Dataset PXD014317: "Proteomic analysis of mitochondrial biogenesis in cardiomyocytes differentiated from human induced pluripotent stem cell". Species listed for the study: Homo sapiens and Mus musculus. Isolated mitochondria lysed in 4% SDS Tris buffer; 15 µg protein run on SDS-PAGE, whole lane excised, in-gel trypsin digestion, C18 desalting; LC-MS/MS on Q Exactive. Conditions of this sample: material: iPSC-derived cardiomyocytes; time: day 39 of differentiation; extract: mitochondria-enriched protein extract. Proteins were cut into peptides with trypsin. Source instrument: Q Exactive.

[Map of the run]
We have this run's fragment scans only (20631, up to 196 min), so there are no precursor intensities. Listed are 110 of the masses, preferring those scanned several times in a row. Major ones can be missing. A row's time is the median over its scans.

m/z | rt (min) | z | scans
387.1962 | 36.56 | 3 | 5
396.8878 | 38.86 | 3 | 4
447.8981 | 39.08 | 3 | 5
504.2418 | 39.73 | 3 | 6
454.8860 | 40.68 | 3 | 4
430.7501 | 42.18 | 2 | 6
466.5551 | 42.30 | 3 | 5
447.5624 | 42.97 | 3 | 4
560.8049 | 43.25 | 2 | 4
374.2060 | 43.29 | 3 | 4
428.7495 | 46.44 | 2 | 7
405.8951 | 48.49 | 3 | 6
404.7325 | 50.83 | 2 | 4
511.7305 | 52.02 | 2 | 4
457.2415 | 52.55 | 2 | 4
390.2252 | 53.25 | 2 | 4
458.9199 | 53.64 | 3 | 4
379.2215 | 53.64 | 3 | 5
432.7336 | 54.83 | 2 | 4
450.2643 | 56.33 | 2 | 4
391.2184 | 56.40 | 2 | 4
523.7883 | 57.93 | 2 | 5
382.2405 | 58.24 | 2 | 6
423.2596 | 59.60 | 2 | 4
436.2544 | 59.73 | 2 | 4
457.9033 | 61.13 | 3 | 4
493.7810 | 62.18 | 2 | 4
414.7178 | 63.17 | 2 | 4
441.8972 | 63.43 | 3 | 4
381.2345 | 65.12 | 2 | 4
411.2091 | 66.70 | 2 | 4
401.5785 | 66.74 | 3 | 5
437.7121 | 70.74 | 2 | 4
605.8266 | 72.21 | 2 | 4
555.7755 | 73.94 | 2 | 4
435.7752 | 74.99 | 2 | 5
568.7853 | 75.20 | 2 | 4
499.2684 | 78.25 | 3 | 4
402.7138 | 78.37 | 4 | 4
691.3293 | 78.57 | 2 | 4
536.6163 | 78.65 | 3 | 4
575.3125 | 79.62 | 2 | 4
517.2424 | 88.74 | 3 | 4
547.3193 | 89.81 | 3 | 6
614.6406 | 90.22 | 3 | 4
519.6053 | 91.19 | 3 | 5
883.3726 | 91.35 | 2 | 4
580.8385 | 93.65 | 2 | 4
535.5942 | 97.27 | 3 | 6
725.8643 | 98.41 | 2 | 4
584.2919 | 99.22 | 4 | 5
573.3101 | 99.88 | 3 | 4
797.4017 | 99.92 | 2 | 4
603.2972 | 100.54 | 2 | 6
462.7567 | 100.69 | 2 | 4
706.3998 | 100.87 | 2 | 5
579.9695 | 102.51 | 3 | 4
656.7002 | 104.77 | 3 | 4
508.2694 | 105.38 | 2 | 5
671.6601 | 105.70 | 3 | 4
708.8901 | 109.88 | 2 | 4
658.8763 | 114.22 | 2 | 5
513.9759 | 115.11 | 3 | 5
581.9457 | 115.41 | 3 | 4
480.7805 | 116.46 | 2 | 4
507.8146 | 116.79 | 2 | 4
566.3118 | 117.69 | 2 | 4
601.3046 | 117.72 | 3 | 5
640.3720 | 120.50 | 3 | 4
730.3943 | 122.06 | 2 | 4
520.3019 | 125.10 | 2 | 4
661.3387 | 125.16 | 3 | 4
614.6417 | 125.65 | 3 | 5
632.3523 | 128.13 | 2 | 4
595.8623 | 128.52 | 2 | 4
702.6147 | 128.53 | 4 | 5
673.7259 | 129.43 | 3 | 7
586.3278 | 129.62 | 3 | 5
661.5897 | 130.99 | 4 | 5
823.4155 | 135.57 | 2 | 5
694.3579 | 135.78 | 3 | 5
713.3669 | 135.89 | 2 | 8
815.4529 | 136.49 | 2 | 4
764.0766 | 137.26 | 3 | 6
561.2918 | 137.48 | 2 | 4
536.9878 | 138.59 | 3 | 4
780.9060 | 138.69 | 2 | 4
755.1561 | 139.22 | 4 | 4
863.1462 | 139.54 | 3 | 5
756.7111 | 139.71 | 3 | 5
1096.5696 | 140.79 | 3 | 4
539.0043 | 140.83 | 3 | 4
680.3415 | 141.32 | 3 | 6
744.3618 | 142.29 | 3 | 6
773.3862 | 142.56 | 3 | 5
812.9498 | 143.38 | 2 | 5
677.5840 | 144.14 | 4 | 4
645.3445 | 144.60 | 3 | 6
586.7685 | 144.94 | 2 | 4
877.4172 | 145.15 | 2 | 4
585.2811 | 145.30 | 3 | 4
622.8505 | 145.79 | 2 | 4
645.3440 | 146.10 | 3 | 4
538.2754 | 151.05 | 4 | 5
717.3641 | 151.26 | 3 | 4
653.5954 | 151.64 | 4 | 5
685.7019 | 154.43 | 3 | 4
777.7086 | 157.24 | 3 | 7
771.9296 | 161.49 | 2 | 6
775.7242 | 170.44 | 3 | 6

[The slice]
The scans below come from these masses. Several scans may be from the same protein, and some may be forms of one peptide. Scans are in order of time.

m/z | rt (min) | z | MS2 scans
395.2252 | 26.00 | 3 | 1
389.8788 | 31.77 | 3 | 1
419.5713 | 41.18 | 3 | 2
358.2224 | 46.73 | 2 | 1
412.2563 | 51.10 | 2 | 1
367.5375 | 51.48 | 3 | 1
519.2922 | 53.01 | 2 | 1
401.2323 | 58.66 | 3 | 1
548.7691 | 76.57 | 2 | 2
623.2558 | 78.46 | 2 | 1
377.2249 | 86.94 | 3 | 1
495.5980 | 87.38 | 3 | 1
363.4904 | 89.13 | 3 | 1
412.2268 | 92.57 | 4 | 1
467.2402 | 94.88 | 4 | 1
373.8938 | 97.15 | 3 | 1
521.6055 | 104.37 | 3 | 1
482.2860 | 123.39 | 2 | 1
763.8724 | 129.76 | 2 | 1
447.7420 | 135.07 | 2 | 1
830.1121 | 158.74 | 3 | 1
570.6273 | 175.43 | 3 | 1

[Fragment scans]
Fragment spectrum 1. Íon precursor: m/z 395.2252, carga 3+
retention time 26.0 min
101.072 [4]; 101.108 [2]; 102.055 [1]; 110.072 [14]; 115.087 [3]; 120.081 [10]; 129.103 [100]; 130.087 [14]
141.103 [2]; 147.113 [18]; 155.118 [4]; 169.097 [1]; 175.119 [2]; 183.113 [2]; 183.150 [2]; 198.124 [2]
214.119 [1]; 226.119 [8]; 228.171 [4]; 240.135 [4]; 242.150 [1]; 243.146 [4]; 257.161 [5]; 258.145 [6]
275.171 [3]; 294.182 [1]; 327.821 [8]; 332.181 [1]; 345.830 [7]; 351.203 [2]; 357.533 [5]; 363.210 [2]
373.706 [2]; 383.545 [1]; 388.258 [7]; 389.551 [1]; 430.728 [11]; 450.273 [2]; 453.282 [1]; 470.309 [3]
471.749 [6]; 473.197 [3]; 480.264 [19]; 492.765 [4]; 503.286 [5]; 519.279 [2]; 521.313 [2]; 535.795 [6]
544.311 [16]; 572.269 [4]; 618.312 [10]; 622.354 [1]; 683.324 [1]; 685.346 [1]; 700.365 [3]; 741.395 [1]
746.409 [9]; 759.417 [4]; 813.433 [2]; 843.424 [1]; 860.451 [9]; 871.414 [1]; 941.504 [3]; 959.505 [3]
Putative IDs:
#1 KAPQHTAVGFK | very high, 99%
Explained peaks: 129.103 = y1-H2O, 147.113 = y1, 110.072 = imm. H, 130.087 = y1-NH3, 120.081 = imm. F, 101.072 = imm. Q, 492.765 = y9++, 759.417 = y7, 521.313 = y5, 351.203 = y3, 183.113 = b2-NH3, 101.108 = a1, 450.273 = y4, 519.279 = b10++, 741.395 = y7-H2O, 294.182 = y2, 332.181 = b6++, 622.354 = y6, 389.551 = p-NH3+++

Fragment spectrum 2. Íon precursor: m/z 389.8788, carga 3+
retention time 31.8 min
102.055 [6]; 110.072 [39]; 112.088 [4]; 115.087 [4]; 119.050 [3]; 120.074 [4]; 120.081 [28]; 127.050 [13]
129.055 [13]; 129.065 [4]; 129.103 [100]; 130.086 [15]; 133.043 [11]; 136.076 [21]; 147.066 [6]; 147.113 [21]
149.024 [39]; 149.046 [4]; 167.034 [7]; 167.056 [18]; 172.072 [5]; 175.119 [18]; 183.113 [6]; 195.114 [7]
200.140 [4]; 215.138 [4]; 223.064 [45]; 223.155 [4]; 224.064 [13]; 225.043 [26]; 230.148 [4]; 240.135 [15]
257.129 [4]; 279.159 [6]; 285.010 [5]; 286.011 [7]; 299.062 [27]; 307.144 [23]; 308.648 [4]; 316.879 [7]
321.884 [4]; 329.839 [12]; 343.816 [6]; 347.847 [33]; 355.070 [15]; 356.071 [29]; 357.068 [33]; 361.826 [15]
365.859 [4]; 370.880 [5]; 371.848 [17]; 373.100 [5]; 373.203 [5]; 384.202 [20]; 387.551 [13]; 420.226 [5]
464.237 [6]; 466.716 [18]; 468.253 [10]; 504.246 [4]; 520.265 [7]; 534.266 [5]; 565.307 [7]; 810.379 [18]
Putative IDs:
#1 KTKFENLC(cam)K | very high, 99%
Explained peaks: 129.103 = y1-H2O, 120.081 = imm. F, 307.144 = y2, 147.113 = y1, 384.202 = p-NH3+++, 810.379 = y6, 130.086 = y1-NH3, 133.043 = imm. C(cam), 520.265 = y8++, 102.055 = imm. E, 420.226 = y3, 534.266 = y4, 230.148 = b2

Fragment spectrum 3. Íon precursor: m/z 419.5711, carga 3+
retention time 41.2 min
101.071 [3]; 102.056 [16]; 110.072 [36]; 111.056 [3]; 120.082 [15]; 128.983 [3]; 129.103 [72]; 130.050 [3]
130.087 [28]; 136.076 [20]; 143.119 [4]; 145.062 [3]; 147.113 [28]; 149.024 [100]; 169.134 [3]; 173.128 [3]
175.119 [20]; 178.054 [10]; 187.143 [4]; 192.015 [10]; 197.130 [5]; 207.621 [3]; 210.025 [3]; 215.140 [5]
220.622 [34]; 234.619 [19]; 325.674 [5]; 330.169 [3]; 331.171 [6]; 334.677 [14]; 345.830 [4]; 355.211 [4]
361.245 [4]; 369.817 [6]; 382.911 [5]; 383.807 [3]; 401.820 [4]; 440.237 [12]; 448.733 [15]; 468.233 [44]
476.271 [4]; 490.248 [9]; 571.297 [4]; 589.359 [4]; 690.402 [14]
Putative IDs:
#1 RSSHVTIDTLK | very high, 99%
Explained peaks: 129.103 = y1-H2O, 468.233 = b4, 110.072 = imm. H, 130.087 = y1-NH3, 147.113 = y1, 234.619 = b4++, 448.733 = b8++, 334.677 = b6++, 690.402 = y6, 440.237 = a4, 490.248 = b9-H2O++, 331.171 = b3, 325.674 = b6-H2O++, 361.245 = y3, 589.359 = y5, 476.271 = y4, 330.169 = int(TID)

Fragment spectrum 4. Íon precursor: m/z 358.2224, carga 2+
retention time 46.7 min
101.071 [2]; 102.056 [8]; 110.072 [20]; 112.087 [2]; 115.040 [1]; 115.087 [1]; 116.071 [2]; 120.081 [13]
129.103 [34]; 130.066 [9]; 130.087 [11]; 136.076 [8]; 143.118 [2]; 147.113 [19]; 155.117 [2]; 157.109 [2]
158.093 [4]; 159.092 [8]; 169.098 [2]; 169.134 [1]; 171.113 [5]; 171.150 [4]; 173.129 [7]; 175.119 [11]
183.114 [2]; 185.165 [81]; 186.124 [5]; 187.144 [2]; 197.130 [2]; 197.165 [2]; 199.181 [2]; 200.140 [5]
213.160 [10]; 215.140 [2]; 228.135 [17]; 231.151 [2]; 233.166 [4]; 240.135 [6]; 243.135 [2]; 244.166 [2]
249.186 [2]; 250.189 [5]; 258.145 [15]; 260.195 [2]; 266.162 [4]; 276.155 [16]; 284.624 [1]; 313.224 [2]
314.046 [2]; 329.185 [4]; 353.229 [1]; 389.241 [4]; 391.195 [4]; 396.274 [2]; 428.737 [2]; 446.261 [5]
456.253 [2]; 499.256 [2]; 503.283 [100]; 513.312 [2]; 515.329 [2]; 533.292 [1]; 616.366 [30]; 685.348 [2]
Putative IDs:
#1 VIGGLEK | very high, 98%
Explained peaks: 503.283 = y5, 185.165 = a2, 129.103 = y1-H2O, 616.366 = y6, 147.113 = y1, 228.135 = int(IGG), 276.155 = y2, 258.145 = y2-H2O, 130.087 = y1-NH3, 213.160 = b2, 102.056 = imm. E, 171.113 = int(IG), 446.261 = y4, 389.241 = y3, 143.118 = int(IG-CO), 243.135 = int(LE), 215.140 = int(LE-CO)

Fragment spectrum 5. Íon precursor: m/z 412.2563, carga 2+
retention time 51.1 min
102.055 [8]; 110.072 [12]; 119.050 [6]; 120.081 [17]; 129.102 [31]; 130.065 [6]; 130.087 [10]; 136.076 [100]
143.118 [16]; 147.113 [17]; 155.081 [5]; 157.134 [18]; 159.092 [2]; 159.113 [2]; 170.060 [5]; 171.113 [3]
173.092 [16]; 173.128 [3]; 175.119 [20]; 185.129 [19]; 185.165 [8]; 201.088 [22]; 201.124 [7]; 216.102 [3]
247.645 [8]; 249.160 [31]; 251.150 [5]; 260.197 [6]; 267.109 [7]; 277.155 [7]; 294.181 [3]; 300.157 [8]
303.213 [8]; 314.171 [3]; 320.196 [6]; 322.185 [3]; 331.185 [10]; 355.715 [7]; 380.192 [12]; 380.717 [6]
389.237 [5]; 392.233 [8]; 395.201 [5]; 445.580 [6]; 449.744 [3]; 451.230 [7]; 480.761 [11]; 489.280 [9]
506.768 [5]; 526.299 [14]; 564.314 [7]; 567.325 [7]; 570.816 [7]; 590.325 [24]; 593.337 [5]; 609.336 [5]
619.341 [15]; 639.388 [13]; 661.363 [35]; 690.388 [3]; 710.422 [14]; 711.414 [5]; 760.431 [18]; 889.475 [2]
Putative IDs:
#1 LALHELK | high, 90%
Explained peaks: 129.102 = y1-H2O, 185.129 = b2, 157.134 = a2, 147.113 = y1, 526.299 = y4, 710.422 = y6, 639.388 = y5, 110.072 = imm. H, 380.192 = int(LHE), 130.087 = y1-NH3, 102.055 = imm. E, 355.715 = y6++, 451.230 = int(ALHE), 564.314 = b5, 320.196 = y5++, 260.197 = y2, 389.237 = y3

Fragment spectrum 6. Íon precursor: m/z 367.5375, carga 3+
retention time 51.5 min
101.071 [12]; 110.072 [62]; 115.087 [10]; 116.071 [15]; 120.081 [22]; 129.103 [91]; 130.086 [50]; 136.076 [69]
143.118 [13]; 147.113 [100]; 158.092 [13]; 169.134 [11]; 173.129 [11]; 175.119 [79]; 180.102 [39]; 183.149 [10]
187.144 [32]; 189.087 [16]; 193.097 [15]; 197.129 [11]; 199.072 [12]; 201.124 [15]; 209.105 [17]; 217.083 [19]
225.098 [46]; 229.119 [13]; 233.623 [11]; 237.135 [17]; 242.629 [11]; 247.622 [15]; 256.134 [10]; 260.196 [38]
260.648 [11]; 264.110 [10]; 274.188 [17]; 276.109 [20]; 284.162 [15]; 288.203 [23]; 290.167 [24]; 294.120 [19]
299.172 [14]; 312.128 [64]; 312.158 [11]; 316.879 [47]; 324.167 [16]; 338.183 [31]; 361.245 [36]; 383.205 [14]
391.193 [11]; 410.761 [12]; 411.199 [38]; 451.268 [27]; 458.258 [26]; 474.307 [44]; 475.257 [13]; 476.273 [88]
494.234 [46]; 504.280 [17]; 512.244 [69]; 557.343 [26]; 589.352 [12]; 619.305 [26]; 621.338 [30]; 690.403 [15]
Compared with scan 3, the neutral mass is about 156.10 Da lighter. Shared peaks include that scan's y1, y3, y4, y5 and y6. Shifted by that mass: that scan's b4 to 312.128 (b3 here).
Putative IDs:
#1 SSHVTIDTLK | very high, 99%
Explained peaks: 147.113 = y1, 129.103 = y1-H2O, 476.273 = y4, 512.244 = b5, 312.128 = b3, 110.072 = imm. H, 130.086 = y1-NH3, 494.234 = b5-H2O, 411.199 = b4, 260.196 = y2, 361.245 = y3, 338.183 = int(HVT), 451.268 = int(HVTI), 458.258 = y4-H2O, 294.120 = b3-H2O, 324.167 = int(SHV), 690.403 = y6, 247.622 = b5-H2O++, 383.205 = a4, 589.352 = y5

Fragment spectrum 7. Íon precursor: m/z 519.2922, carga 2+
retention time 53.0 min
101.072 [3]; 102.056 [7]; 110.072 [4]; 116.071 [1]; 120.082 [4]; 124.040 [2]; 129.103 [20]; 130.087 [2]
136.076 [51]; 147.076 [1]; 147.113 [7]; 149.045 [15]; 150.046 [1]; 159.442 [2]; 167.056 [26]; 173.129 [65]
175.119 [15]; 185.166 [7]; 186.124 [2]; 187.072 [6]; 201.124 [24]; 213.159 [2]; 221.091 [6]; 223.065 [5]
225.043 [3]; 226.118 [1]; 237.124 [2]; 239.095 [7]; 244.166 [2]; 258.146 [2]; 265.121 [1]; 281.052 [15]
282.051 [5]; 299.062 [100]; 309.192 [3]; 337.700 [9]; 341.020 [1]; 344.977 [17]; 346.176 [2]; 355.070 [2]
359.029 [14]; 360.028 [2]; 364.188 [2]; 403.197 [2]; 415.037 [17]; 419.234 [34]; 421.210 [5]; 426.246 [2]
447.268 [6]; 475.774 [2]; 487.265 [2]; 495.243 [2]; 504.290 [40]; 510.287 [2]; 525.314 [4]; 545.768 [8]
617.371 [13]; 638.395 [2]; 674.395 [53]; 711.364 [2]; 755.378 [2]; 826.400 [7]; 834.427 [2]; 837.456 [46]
Putative IDs:
#1 SLYGLGGSKR | very high, 99%
Explained peaks: 173.129 = a2, 674.395 = y7, 136.076 = imm. Y, 837.456 = y8, 504.290 = y5, 419.234 = y8++, 201.124 = b2, 175.119 = y1, 617.371 = y6, 337.700 = y7++, 221.091 = int(YG), 447.268 = y4, 421.210 = b4, 309.192 = y6++, 364.188 = b3, 487.265 = y5-NH3, 510.287 = p-H2O++, 403.197 = b4-H2O, 475.774 = y9++, 346.176 = b3-H2O

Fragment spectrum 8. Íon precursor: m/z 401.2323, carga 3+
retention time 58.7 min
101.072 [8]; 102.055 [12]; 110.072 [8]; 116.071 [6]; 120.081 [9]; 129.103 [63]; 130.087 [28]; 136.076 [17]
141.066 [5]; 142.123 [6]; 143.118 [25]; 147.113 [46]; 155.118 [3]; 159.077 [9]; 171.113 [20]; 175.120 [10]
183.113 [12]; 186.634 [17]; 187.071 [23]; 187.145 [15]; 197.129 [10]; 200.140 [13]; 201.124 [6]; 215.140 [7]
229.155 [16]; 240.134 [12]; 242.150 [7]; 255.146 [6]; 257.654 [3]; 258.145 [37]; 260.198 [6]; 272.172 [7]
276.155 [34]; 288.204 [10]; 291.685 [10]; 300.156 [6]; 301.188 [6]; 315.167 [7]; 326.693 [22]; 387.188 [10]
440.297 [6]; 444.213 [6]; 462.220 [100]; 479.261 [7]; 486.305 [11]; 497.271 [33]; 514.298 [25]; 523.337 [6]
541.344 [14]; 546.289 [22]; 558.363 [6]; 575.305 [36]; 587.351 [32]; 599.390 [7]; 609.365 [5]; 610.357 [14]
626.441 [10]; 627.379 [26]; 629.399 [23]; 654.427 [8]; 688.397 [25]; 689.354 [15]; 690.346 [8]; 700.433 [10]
Putative IDs:
#1 KATVNLLGEEK | very high, 99%
Explained peaks: 462.220 = y4, 129.103 = y1-H2O, 147.113 = y1, 258.145 = y2-H2O, 575.305 = y5, 276.155 = y2, 497.271 = b5-NH3, 130.087 = y1-NH3, 627.379 = b6, 514.298 = b5, 688.397 = y6, 143.118 = int(LG-CO), 187.071 = int(GE), 171.113 = int(LG), 610.357 = b6-NH3, 200.140 = b2, 183.113 = b2-NH3, 102.055 = imm. E, 486.305 = a5, 387.188 = y3-H2O, 159.077 = int(GE-CO), 599.390 = a6, 315.167 = int(TVN), 201.124 = int(TV), 444.213 = y4-H2O, 301.188 = b3, 300.156 = int(LGE), 609.365 = b6-H2O, 257.654 = b5++

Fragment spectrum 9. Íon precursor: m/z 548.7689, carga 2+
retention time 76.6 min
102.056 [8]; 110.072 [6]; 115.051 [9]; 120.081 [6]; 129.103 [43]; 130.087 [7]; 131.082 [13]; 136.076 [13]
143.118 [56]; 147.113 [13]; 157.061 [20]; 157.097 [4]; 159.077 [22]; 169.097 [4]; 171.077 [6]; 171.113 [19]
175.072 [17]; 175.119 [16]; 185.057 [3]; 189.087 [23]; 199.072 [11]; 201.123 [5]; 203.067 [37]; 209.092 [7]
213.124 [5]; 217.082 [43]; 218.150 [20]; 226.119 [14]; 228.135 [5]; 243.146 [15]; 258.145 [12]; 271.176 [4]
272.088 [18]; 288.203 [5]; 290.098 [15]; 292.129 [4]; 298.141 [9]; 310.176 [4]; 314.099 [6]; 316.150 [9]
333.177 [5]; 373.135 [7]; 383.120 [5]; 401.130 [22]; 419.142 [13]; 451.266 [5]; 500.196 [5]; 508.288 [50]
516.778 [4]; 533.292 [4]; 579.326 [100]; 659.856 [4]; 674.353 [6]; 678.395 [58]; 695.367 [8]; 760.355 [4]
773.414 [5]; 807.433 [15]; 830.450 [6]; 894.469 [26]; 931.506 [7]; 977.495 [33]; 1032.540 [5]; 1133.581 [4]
Putative IDs:
#1 SDSEVAGYIR | very high, 99%
Explained peaks: 579.326 = y5, 678.395 = y6, 143.118 = int(VA-CO), 508.288 = y4, 217.082 = int(SE), 203.067 = b2, 894.469 = y8, 189.087 = int(SE-CO), 401.130 = b4-H2O, 171.113 = int(VA), 272.088 = b3-H2O, 175.072 = a2, 175.119 = y1, 807.433 = y7, 290.098 = b3, 136.076 = imm. Y, 419.142 = b4, 199.072 = int(SE-H2O), 316.150 = int(SEV), 298.141 = int(SEV-H2O), 102.056 = imm. E, 228.135 = int(VAG), 451.266 = y3, 288.203 = y2, 500.196 = b5-H2O, 271.176 = y2-NH3, 292.129 = int(AGY), 185.057 = b2-H2O
Probable second peptide in the scan: TGVAVNKPAEFTVDAK, charge 3, m/z 549.63; its peaks: 147.113 = y1, 159.077 = b2, 218.150 = y2, 258.145 = b3, 333.177 = y3, 533.292 = y5, 977.495 = y9

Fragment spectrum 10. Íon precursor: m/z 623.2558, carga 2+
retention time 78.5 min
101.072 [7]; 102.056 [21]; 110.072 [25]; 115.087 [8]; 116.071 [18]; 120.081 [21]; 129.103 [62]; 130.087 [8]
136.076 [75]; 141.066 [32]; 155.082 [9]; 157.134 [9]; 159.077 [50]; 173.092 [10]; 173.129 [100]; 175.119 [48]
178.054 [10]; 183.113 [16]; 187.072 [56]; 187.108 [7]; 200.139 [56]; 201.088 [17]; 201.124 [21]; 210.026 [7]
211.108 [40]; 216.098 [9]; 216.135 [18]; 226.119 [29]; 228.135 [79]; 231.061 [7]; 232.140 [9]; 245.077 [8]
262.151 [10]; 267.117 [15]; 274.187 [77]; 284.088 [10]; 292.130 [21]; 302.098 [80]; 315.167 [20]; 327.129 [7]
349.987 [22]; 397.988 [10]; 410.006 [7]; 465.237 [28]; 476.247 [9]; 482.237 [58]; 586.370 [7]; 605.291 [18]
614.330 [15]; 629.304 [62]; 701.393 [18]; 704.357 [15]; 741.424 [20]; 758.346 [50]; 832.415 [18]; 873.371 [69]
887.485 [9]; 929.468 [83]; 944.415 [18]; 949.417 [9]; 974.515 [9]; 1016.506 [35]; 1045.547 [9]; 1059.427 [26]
Putative IDs:
#1 ADDADEFGYSR | very high, 99%
Explained peaks: 302.098 = b3, 136.076 = imm. Y, 873.371 = y7, 629.304 = y5, 482.237 = y4, 187.072 = b2, 758.346 = y6, 159.077 = a2, 175.119 = y1, 1059.427 = y9, 120.081 = imm. F, 102.056 = imm. E, 944.415 = y8, 284.088 = b3-H2O, 262.151 = y2

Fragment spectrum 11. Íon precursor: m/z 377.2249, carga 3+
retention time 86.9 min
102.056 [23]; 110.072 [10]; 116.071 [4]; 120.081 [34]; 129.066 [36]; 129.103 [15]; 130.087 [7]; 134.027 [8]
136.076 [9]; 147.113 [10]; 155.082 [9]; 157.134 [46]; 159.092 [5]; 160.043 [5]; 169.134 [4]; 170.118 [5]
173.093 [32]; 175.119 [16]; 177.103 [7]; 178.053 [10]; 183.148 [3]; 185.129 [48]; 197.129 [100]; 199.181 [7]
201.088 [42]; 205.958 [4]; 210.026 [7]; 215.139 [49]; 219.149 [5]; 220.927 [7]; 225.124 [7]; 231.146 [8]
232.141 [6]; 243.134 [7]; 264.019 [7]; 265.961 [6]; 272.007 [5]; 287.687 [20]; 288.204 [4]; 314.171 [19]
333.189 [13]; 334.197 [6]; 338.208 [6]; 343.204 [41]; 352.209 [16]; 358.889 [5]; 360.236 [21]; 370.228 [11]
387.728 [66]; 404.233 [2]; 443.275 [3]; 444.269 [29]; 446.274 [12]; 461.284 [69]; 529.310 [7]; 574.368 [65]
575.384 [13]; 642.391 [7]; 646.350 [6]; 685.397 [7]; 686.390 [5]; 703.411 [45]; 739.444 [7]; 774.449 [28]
Putative IDs:
#1 EILAELTGRK | very high, 99%
Explained peaks: 461.284 = y4, 387.728 = y7++, 574.368 = y5, 215.139 = a2, 185.129 = int(LA), 157.134 = int(LA-CO), 703.411 = y6, 201.088 = int(AE), 173.093 = int(AE-CO), 444.269 = y8++, 774.449 = y7, 102.056 = a1, 360.236 = y3, 287.687 = y5++, 314.171 = int(LAE), 352.209 = y6++, 129.103 = y1-H2O, 147.113 = y1, 231.146 = y4++, 243.134 = b2, 130.087 = y1-NH3, 685.397 = y6-H2O, 225.124 = b2-H2O, 338.208 = b3-H2O, 686.390 = y6-NH3, 443.275 = y4-H2O

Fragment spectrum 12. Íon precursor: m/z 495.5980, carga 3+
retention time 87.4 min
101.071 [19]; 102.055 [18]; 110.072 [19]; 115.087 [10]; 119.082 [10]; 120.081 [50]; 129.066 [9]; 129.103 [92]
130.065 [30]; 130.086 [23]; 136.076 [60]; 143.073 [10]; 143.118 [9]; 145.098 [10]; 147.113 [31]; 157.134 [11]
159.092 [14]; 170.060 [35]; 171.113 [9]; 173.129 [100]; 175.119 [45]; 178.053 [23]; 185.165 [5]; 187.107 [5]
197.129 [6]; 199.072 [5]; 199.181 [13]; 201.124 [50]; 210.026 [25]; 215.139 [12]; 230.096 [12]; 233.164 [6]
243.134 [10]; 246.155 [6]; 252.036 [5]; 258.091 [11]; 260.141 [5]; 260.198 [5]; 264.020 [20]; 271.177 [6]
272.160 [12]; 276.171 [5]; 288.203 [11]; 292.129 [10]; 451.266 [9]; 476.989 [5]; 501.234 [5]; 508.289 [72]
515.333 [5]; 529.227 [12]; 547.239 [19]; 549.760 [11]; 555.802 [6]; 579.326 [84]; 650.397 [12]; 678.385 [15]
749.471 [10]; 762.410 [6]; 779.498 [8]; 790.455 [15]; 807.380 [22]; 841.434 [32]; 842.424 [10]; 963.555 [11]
Compared with scan 9, this peptide measures about 388.25 Da heavier. Recurring here: scan 9's y1, y2, y3, y4, y5 and y6. Shifted by that mass: scan 9's b4 to 807.380 (b7 here).
Putative IDs:
#1 IFKSDSEVAGYIR | very high, 99%
Explained peaks: 579.326 = y5, 508.289 = y4, 136.076 = imm. Y, 120.081 = imm. F, 175.119 = y1, 807.380 = b7, 102.055 = imm. E, 678.385 = y6, 288.203 = y2, 292.129 = int(AGY), 451.266 = y3, 233.164 = a2, 271.177 = y2-NH3

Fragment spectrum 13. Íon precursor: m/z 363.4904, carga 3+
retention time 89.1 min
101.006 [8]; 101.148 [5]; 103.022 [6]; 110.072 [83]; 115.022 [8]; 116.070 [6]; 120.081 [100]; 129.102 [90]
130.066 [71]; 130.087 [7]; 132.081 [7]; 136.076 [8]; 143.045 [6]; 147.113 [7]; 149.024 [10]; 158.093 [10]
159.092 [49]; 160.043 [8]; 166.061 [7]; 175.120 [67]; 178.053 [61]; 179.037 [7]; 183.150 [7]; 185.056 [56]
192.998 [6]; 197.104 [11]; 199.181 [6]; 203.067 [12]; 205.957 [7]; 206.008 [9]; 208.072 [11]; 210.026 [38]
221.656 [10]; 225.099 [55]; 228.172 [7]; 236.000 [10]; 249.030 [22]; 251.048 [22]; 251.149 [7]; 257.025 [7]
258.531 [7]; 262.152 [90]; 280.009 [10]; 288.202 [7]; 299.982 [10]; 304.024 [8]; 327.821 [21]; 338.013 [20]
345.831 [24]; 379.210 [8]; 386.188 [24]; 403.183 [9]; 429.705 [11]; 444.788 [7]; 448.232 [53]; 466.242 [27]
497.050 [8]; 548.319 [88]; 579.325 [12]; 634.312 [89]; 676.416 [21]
Putative IDs:
#1 DDSHWWSR | very high, 99%
Explained peaks: 262.152 = y2, 634.312 = y4, 110.072 = imm. H, 175.120 = y1, 448.232 = y3, 159.092 = imm. W, 386.188 = y5++, 203.067 = a2, 429.705 = y6++, 158.093 = y1-NH3

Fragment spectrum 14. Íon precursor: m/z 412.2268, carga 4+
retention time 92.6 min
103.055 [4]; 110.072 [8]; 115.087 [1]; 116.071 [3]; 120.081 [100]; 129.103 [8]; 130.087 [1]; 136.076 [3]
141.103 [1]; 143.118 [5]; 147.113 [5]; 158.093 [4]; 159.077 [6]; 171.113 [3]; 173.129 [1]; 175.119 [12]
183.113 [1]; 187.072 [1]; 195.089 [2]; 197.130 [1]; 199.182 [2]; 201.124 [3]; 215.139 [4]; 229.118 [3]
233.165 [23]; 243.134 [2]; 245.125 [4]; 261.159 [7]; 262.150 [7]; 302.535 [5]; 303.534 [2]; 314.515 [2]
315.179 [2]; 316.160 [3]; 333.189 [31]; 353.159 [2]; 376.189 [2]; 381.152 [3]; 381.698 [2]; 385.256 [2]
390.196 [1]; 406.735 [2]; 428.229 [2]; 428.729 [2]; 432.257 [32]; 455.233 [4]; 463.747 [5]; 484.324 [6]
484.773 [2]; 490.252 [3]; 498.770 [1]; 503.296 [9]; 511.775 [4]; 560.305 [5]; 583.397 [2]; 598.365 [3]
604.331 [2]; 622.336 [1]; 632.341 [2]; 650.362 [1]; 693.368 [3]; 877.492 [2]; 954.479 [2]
Putative IDs:
#1 FLDAGHKLNFAVASR | very high, 99%
Explained peaks: 120.081 = imm. F, 432.257 = y4, 333.189 = y3, 233.165 = a2, 175.119 = y1, 503.296 = y5, 110.072 = imm. H, 261.159 = b2, 262.150 = y2, 159.077 = int(AS), 143.118 = int(AV-CO), 245.125 = y2-NH3, 158.093 = y1-NH3, 316.160 = y3-NH3, 229.118 = int(LD), 171.113 = int(AV), 490.252 = b9-NH3++, 381.152 = int(DAGH), 201.124 = int(LD-CO), 693.368 = y13++, 376.189 = b3, 195.089 = int(GH), 877.492 = y8, 315.179 = y3-H2O, 650.362 = y6, 498.770 = b9++, 187.072 = int(DA)

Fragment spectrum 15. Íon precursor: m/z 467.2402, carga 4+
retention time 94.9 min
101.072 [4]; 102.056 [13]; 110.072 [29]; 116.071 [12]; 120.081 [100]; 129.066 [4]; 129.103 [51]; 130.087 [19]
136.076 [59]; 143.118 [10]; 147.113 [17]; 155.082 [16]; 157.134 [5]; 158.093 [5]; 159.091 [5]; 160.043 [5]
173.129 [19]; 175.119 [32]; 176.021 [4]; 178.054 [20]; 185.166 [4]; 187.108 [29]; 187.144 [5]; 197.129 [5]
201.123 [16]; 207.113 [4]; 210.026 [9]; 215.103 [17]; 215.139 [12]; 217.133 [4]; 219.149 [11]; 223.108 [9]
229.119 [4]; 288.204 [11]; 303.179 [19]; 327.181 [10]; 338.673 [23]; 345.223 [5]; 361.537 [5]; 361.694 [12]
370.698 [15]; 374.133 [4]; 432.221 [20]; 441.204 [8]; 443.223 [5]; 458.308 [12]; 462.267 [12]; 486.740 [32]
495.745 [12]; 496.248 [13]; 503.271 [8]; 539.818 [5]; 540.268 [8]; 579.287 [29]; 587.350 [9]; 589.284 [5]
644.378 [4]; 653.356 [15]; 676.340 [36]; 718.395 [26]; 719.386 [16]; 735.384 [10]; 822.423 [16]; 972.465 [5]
Putative IDs:
#1 M(ox)RHVISYSLSPFEQR | very high, 99%
Explained peaks: 120.081 = imm. F, 136.076 = imm. Y, 676.340 = y5, 486.740 = b8-H2O++, 175.119 = y1, 579.287 = y4, 110.072 = imm. H, 338.673 = y5++, 432.221 = y3, 303.179 = y2, 173.129 = int(IS-CO), 201.123 = int(IS), 370.698 = b6++, 653.356 = b5, 496.248 = b8++ iso1, 102.056 = imm. E, 361.694 = b6-H2O++, 495.745 = b8++, 327.181 = b5++, 540.268 = b4, 441.204 = b3, 443.223 = b7-H2O++, 158.093 = y1-NH3, 972.465 = b8-H2O, 101.072 = imm. Q

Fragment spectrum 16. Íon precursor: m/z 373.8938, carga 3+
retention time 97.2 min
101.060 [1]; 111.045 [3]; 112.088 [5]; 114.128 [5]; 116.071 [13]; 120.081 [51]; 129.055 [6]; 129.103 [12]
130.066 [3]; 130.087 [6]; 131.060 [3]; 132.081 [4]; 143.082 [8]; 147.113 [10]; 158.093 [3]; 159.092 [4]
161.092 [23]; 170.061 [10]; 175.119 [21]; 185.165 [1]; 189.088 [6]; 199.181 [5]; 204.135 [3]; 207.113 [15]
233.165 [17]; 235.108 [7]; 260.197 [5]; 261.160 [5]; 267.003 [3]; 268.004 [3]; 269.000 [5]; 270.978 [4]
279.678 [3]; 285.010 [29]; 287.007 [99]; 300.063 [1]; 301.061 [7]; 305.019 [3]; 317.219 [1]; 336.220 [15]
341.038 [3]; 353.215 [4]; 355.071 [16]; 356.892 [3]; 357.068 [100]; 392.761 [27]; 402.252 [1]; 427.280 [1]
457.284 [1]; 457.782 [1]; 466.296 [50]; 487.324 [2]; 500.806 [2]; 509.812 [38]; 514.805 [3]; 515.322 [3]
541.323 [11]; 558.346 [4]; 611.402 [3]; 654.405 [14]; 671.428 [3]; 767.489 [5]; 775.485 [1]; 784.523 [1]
Putative IDs:
#1 TSFLLNLRR | very high, 99%
Explained peaks: 120.081 = imm. F, 466.296 = y7++, 509.812 = y8++, 392.761 = y6++, 161.092 = a2, 175.119 = y1, 336.220 = y5++, 654.405 = y5-NH3, 541.323 = y4-NH3, 189.088 = b2, 112.088 = imm. R-NH3, 767.489 = y6-NH3, 558.346 = y4, 671.428 = y5, 279.678 = y4++, 158.093 = y1-NH3, 500.806 = y8-H2O++, 457.782 = y7-NH3++, 427.280 = y3-NH3, 784.523 = y6

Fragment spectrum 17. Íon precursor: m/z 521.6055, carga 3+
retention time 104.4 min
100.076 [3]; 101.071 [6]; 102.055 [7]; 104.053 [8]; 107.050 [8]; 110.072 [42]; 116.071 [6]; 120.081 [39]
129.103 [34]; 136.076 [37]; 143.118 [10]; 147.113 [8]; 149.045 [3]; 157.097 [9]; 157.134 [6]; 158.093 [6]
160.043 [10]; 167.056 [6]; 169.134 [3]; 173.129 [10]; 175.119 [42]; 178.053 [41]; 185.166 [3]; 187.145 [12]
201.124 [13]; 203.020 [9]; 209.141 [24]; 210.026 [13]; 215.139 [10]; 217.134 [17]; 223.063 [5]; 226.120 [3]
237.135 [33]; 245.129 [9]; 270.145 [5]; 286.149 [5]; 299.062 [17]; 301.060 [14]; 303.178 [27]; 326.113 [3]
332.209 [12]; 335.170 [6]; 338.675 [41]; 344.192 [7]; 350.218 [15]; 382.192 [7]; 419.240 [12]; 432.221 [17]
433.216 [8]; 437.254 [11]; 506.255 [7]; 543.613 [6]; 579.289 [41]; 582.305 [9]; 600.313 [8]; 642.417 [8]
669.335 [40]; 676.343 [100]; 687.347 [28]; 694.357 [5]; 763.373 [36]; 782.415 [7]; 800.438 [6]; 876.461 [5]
Relative to scan 15, this peptide measures about 303.14 Da lighter. Recurring here: that scan's y1, y2, y3, y4, y5 and y5++. Shifted by that mass: scan 15's b4 to 237.135 (b2 here), b5 to 350.218 (b3 here).
Putative IDs:
#1 HVISYSLSPFEQR | very high, 99%
Explained peaks: 676.343 = y5, 175.119 = y1, 110.072 = imm. H, 579.289 = y4, 338.675 = y5++, 669.335 = b6-H2O, 120.081 = imm. F, 136.076 = imm. Y, 763.373 = y6, 237.135 = b2, 687.347 = b6, 303.178 = y2, 209.141 = a2, 432.221 = y3, 217.134 = int(PF-CO), 350.218 = b3, 201.124 = int(IS), 332.209 = b3-H2O, 419.240 = b4-H2O, 437.254 = b4, 173.129 = int(IS-CO), 245.129 = int(PF), 582.305 = b5-H2O, 600.313 = b5, 102.055 = imm. E, 382.192 = y6++, 782.415 = b7-H2O, 335.170 = b6-H2O++, 101.071 = imm. Q, 158.093 = y1-NH3, 800.438 = b7, 286.149 = y2-NH3, 876.461 = y7

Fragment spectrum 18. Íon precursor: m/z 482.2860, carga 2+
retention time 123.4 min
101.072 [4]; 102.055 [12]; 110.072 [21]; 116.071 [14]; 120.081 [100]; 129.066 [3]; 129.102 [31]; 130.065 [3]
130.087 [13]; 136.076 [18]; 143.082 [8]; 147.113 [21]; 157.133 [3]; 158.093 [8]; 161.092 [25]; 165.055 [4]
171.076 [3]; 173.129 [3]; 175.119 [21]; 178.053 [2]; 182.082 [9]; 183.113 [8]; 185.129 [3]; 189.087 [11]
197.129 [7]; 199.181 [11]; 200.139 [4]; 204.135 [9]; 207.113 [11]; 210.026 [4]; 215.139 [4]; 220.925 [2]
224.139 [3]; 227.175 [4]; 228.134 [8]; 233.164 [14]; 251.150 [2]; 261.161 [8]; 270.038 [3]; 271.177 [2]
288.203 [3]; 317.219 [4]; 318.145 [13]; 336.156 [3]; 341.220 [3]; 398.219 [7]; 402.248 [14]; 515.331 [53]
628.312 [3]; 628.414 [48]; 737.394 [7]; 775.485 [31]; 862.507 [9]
Against scan 16, this peptide measures about 156.10 Da lighter. Recurring here: that scan's b2 and y1. Moved by the same mass: scan 16's y4 to 402.248 (y3 here), y5 to 515.331 (y4 here), y6 to 628.414 (y5 here).
Putative IDs:
#1 TSFLLNLR | very high, 99%
Explained peaks: 120.081 = imm. F, 515.331 = y4, 628.414 = y5, 775.485 = y6, 161.092 = a2, 175.119 = y1, 233.164 = int(FL-CO), 402.248 = y3, 318.145 = b3-H2O, 199.181 = int(LL-CO), 189.087 = b2, 862.507 = y7, 228.134 = int(LN), 261.161 = int(FL), 158.093 = y1-NH3, 227.175 = int(LL), 200.139 = int(LN-CO), 336.156 = b3, 288.203 = y2, 341.220 = int(LLN), 171.076 = b2-H2O, 271.177 = y2-NH3

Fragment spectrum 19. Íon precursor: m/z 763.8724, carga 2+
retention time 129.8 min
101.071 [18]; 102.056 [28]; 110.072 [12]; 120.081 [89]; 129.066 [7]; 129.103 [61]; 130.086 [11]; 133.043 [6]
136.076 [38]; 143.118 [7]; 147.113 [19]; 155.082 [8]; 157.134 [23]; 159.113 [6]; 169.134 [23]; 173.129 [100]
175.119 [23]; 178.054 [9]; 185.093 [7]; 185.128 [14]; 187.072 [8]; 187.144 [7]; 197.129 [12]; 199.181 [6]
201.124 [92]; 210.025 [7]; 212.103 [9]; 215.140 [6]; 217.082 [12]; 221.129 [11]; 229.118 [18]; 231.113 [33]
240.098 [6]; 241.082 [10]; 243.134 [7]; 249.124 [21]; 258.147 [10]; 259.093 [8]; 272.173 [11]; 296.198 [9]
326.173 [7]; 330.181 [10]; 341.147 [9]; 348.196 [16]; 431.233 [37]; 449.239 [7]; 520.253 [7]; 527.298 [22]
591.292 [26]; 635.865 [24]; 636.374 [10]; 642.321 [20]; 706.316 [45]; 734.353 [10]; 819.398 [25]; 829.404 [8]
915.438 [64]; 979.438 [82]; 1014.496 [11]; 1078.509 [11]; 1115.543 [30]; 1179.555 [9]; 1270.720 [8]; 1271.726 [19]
Putative IDs:
#1 SIFTVC(cam)LDATM(ox)PR | very high, 99%
Explained peaks: 173.129 = a2, 201.124 = b2, 120.081 = imm. F, 979.438 = y8, 915.438 = y8-CH4SO, 706.316 = y6, 431.233 = b4-H2O, 231.113 = int(FT-H2O), 591.292 = y5, 819.398 = y7, 175.119 = y1, 527.298 = y5-CH4SO, 249.124 = int(FT), 642.321 = y6-CH4SO, 229.118 = int(LD), 348.196 = b3, 1078.509 = y9, 272.173 = y2, 221.129 = int(FT-CO), 330.181 = b3-H2O, 1179.555 = y10, 187.072 = int(DA), 449.239 = b4, 520.253 = y4, 133.043 = imm. C(cam)

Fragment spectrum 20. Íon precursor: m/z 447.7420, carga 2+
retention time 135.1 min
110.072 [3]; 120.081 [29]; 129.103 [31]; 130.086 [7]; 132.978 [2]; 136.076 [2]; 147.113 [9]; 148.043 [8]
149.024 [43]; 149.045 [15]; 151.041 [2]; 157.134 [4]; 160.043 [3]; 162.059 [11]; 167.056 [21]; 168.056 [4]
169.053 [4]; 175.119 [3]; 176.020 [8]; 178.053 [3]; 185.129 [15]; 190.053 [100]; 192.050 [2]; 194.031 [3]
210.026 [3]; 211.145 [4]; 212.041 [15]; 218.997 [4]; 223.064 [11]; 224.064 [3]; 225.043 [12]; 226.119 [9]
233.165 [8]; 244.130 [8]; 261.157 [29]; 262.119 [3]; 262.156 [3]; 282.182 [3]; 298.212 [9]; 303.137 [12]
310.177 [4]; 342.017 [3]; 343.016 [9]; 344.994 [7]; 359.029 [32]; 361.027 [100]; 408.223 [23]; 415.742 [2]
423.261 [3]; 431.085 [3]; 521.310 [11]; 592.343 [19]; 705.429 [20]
Putative IDs:
#1 (ac)-M(ox)IALFNK | very high, 99%
Explained peaks: 190.053 = b1, 129.103 = y1-H2O, 261.157 = y2, 120.081 = imm. F, 408.223 = y3, 705.429 = y6, 592.343 = y5, 303.137 = b2, 162.059 = a1, 521.310 = y4, 298.212 = int(IAL), 147.113 = y1, 244.130 = y2-NH3, 130.086 = y1-NH3, 310.177 = b3-CH4SO, 423.261 = b4-CH4SO, 415.742 = p-CH4SO++

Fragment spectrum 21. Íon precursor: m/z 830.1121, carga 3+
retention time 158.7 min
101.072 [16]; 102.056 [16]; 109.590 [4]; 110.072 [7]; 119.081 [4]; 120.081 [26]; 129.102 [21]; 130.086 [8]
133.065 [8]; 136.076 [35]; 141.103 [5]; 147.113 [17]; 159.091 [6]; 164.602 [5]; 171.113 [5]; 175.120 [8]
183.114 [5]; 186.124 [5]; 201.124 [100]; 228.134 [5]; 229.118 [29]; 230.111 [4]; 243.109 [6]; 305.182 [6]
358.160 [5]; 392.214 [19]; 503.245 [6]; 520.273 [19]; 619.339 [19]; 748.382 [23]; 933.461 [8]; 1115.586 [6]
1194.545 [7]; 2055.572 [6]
Putative IDs:
#1 EVVTAKDGRTEVALLASEAVGSASK | high, 90%
Explained peaks: 201.124 = a2, 229.118 = b2, 748.382 = y8, 129.102 = y1-H2O, 619.339 = y7, 392.214 = y4, 147.113 = y1, 102.056 = a1, 130.086 = y1-NH3, 305.182 = y3, 1115.586 = y12-NH3, 171.113 = int(VA), 228.134 = int(AVG)

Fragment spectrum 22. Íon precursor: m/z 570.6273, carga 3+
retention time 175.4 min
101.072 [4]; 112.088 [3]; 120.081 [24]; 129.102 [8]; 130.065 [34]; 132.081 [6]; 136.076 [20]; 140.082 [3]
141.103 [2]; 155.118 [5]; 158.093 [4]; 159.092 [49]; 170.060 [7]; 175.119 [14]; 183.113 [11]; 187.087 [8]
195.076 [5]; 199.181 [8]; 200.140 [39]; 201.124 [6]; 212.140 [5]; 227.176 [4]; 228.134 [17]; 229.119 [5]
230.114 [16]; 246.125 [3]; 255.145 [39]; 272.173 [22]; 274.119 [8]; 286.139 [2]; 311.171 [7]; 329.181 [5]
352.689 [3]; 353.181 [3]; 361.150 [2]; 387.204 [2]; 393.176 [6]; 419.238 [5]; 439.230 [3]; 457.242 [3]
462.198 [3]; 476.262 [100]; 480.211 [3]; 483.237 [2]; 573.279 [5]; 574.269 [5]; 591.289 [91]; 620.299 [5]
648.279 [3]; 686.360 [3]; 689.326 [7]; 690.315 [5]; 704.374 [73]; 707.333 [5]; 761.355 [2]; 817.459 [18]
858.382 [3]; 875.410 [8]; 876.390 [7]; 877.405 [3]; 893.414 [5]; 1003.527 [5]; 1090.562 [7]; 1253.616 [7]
Putative IDs:
#1 NLTQYSWLLDGFPR | very high, 99%
Explained peaks: 476.262 = y4, 591.289 = y5, 704.374 = y6, 159.092 = imm. W, 255.145 = y2-NH3, 200.140 = a2, 120.081 = imm. F, 272.173 = y2, 136.076 = imm. Y, 817.459 = y7, 228.134 = b2, 230.114 = int(TQ), 175.119 = y1, 875.410 = b7-H2O, 274.119 = int(SW), 199.181 = int(LL-CO), 311.171 = b3-H2O, 1090.562 = y9, 689.326 = b6-H2O, 876.390 = b7-NH3, 1253.616 = y10, 201.124 = int(LD-CO), 393.176 = int(TQY), 690.315 = b6-NH3, 419.238 = y3, 707.333 = b6, 229.119 = int(LD), 329.181 = b3, 574.269 = y5-NH3, 573.279 = y5-H2O, 620.299 = b5, 893.414 = b7, 1003.527 = y8, 158.093 = y1-NH3, 227.176 = int(LL), 101.072 = imm. Q, 439.230 = b4-H2O, 352.689 = y6++, 246.125 = int(SW-CO), 457.242 = b4, 480.211 = int(TQYS), 686.360 = y6-H2O, 112.088 = imm. R-NH3, 387.204 = int(SWL), 286.139 = int(LDG)

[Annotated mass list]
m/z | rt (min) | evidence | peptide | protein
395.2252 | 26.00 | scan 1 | KAPQHTAVGFK | PSMD3
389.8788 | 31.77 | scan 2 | KTKFENLC(cam)K | HSP90AA1 (or a close relative)
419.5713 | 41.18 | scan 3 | RSSHVTIDTLK | MELTF
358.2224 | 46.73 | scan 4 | VIGGLEK | AFG3L2 (or a close relative)
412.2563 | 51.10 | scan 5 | LALHELK | AK3
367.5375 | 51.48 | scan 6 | SSHVTIDTLK | MELTF
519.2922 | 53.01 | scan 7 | SLYGLGGSKR | KRT6C (or a close relative), a contaminant
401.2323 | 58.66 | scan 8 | KATVNLLGEEK | REEP5
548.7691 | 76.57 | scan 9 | SDSEVAGYIR | CPVL
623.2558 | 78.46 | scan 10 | ADDADEFGYSR | SND1
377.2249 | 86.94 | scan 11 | EILAELTGRK | PDHA1
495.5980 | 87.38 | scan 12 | IFKSDSEVAGYIR | CPVL
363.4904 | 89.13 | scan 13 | DDSHWWSR | AFG3L2
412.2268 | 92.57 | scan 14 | FLDAGHKLNFAVASR | PDIA3
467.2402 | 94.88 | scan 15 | M(ox)RHVISYSLSPFEQR | UQCRQ
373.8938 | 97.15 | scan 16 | TSFLLNLRR | MYO1C
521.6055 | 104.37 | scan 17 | HVISYSLSPFEQR | UQCRQ
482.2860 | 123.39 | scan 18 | TSFLLNLR | MYO1C
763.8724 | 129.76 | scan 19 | SIFTVC(cam)LDATM(ox)PR | CRAT
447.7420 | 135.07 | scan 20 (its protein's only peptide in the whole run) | (ac)-M(ox)IALFNK | ARL8A (rests on one peptide)
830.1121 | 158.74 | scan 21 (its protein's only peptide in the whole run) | EVVTAKDGRTEVALLASEAVGSASK | KIF25 (rests on one peptide)
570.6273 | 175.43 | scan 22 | NLTQYSWLLDGFPR | AK3

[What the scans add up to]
- Scans 3 and 6: 2 peptides of Melanotransferrin (MELTF, P08582). These scans cover residues 115-125 of its 738 residues.
- Scans 4 and 13: 2 peptides of Mitochondrial inner membrane m-AAA protease component AFG3L2 (AFG3L2, Q9Y4W6). These scans cover residues 123-130 and 552-558 of its 797 residues. 1 of the peptides could also come from a close relative.
- Scans 5 and 22: 2 peptides of GTP:AMP phosphotransferase AK3, mitochondrial (AK3, Q9UIJ7). These scans cover residues 74-94 of its 227 residues.
- Scans 9 and 12: 2 peptides of Probable serine carboxypeptidase CPVL (CPVL, Q9H3G5). These scans cover residues 421-433 of its 476 residues.
- Scans 15 and 17: 2 peptides of Cytochrome b-c1 complex subunit 8 (UQCRQ, O14949). These scans cover residues 11-25 of its 82 residues.
- Scans 16 and 18: 2 peptides of Unconventional myosin-Ic (MYO1C, O00159). These scans cover residues 814-822 of its 1063 residues.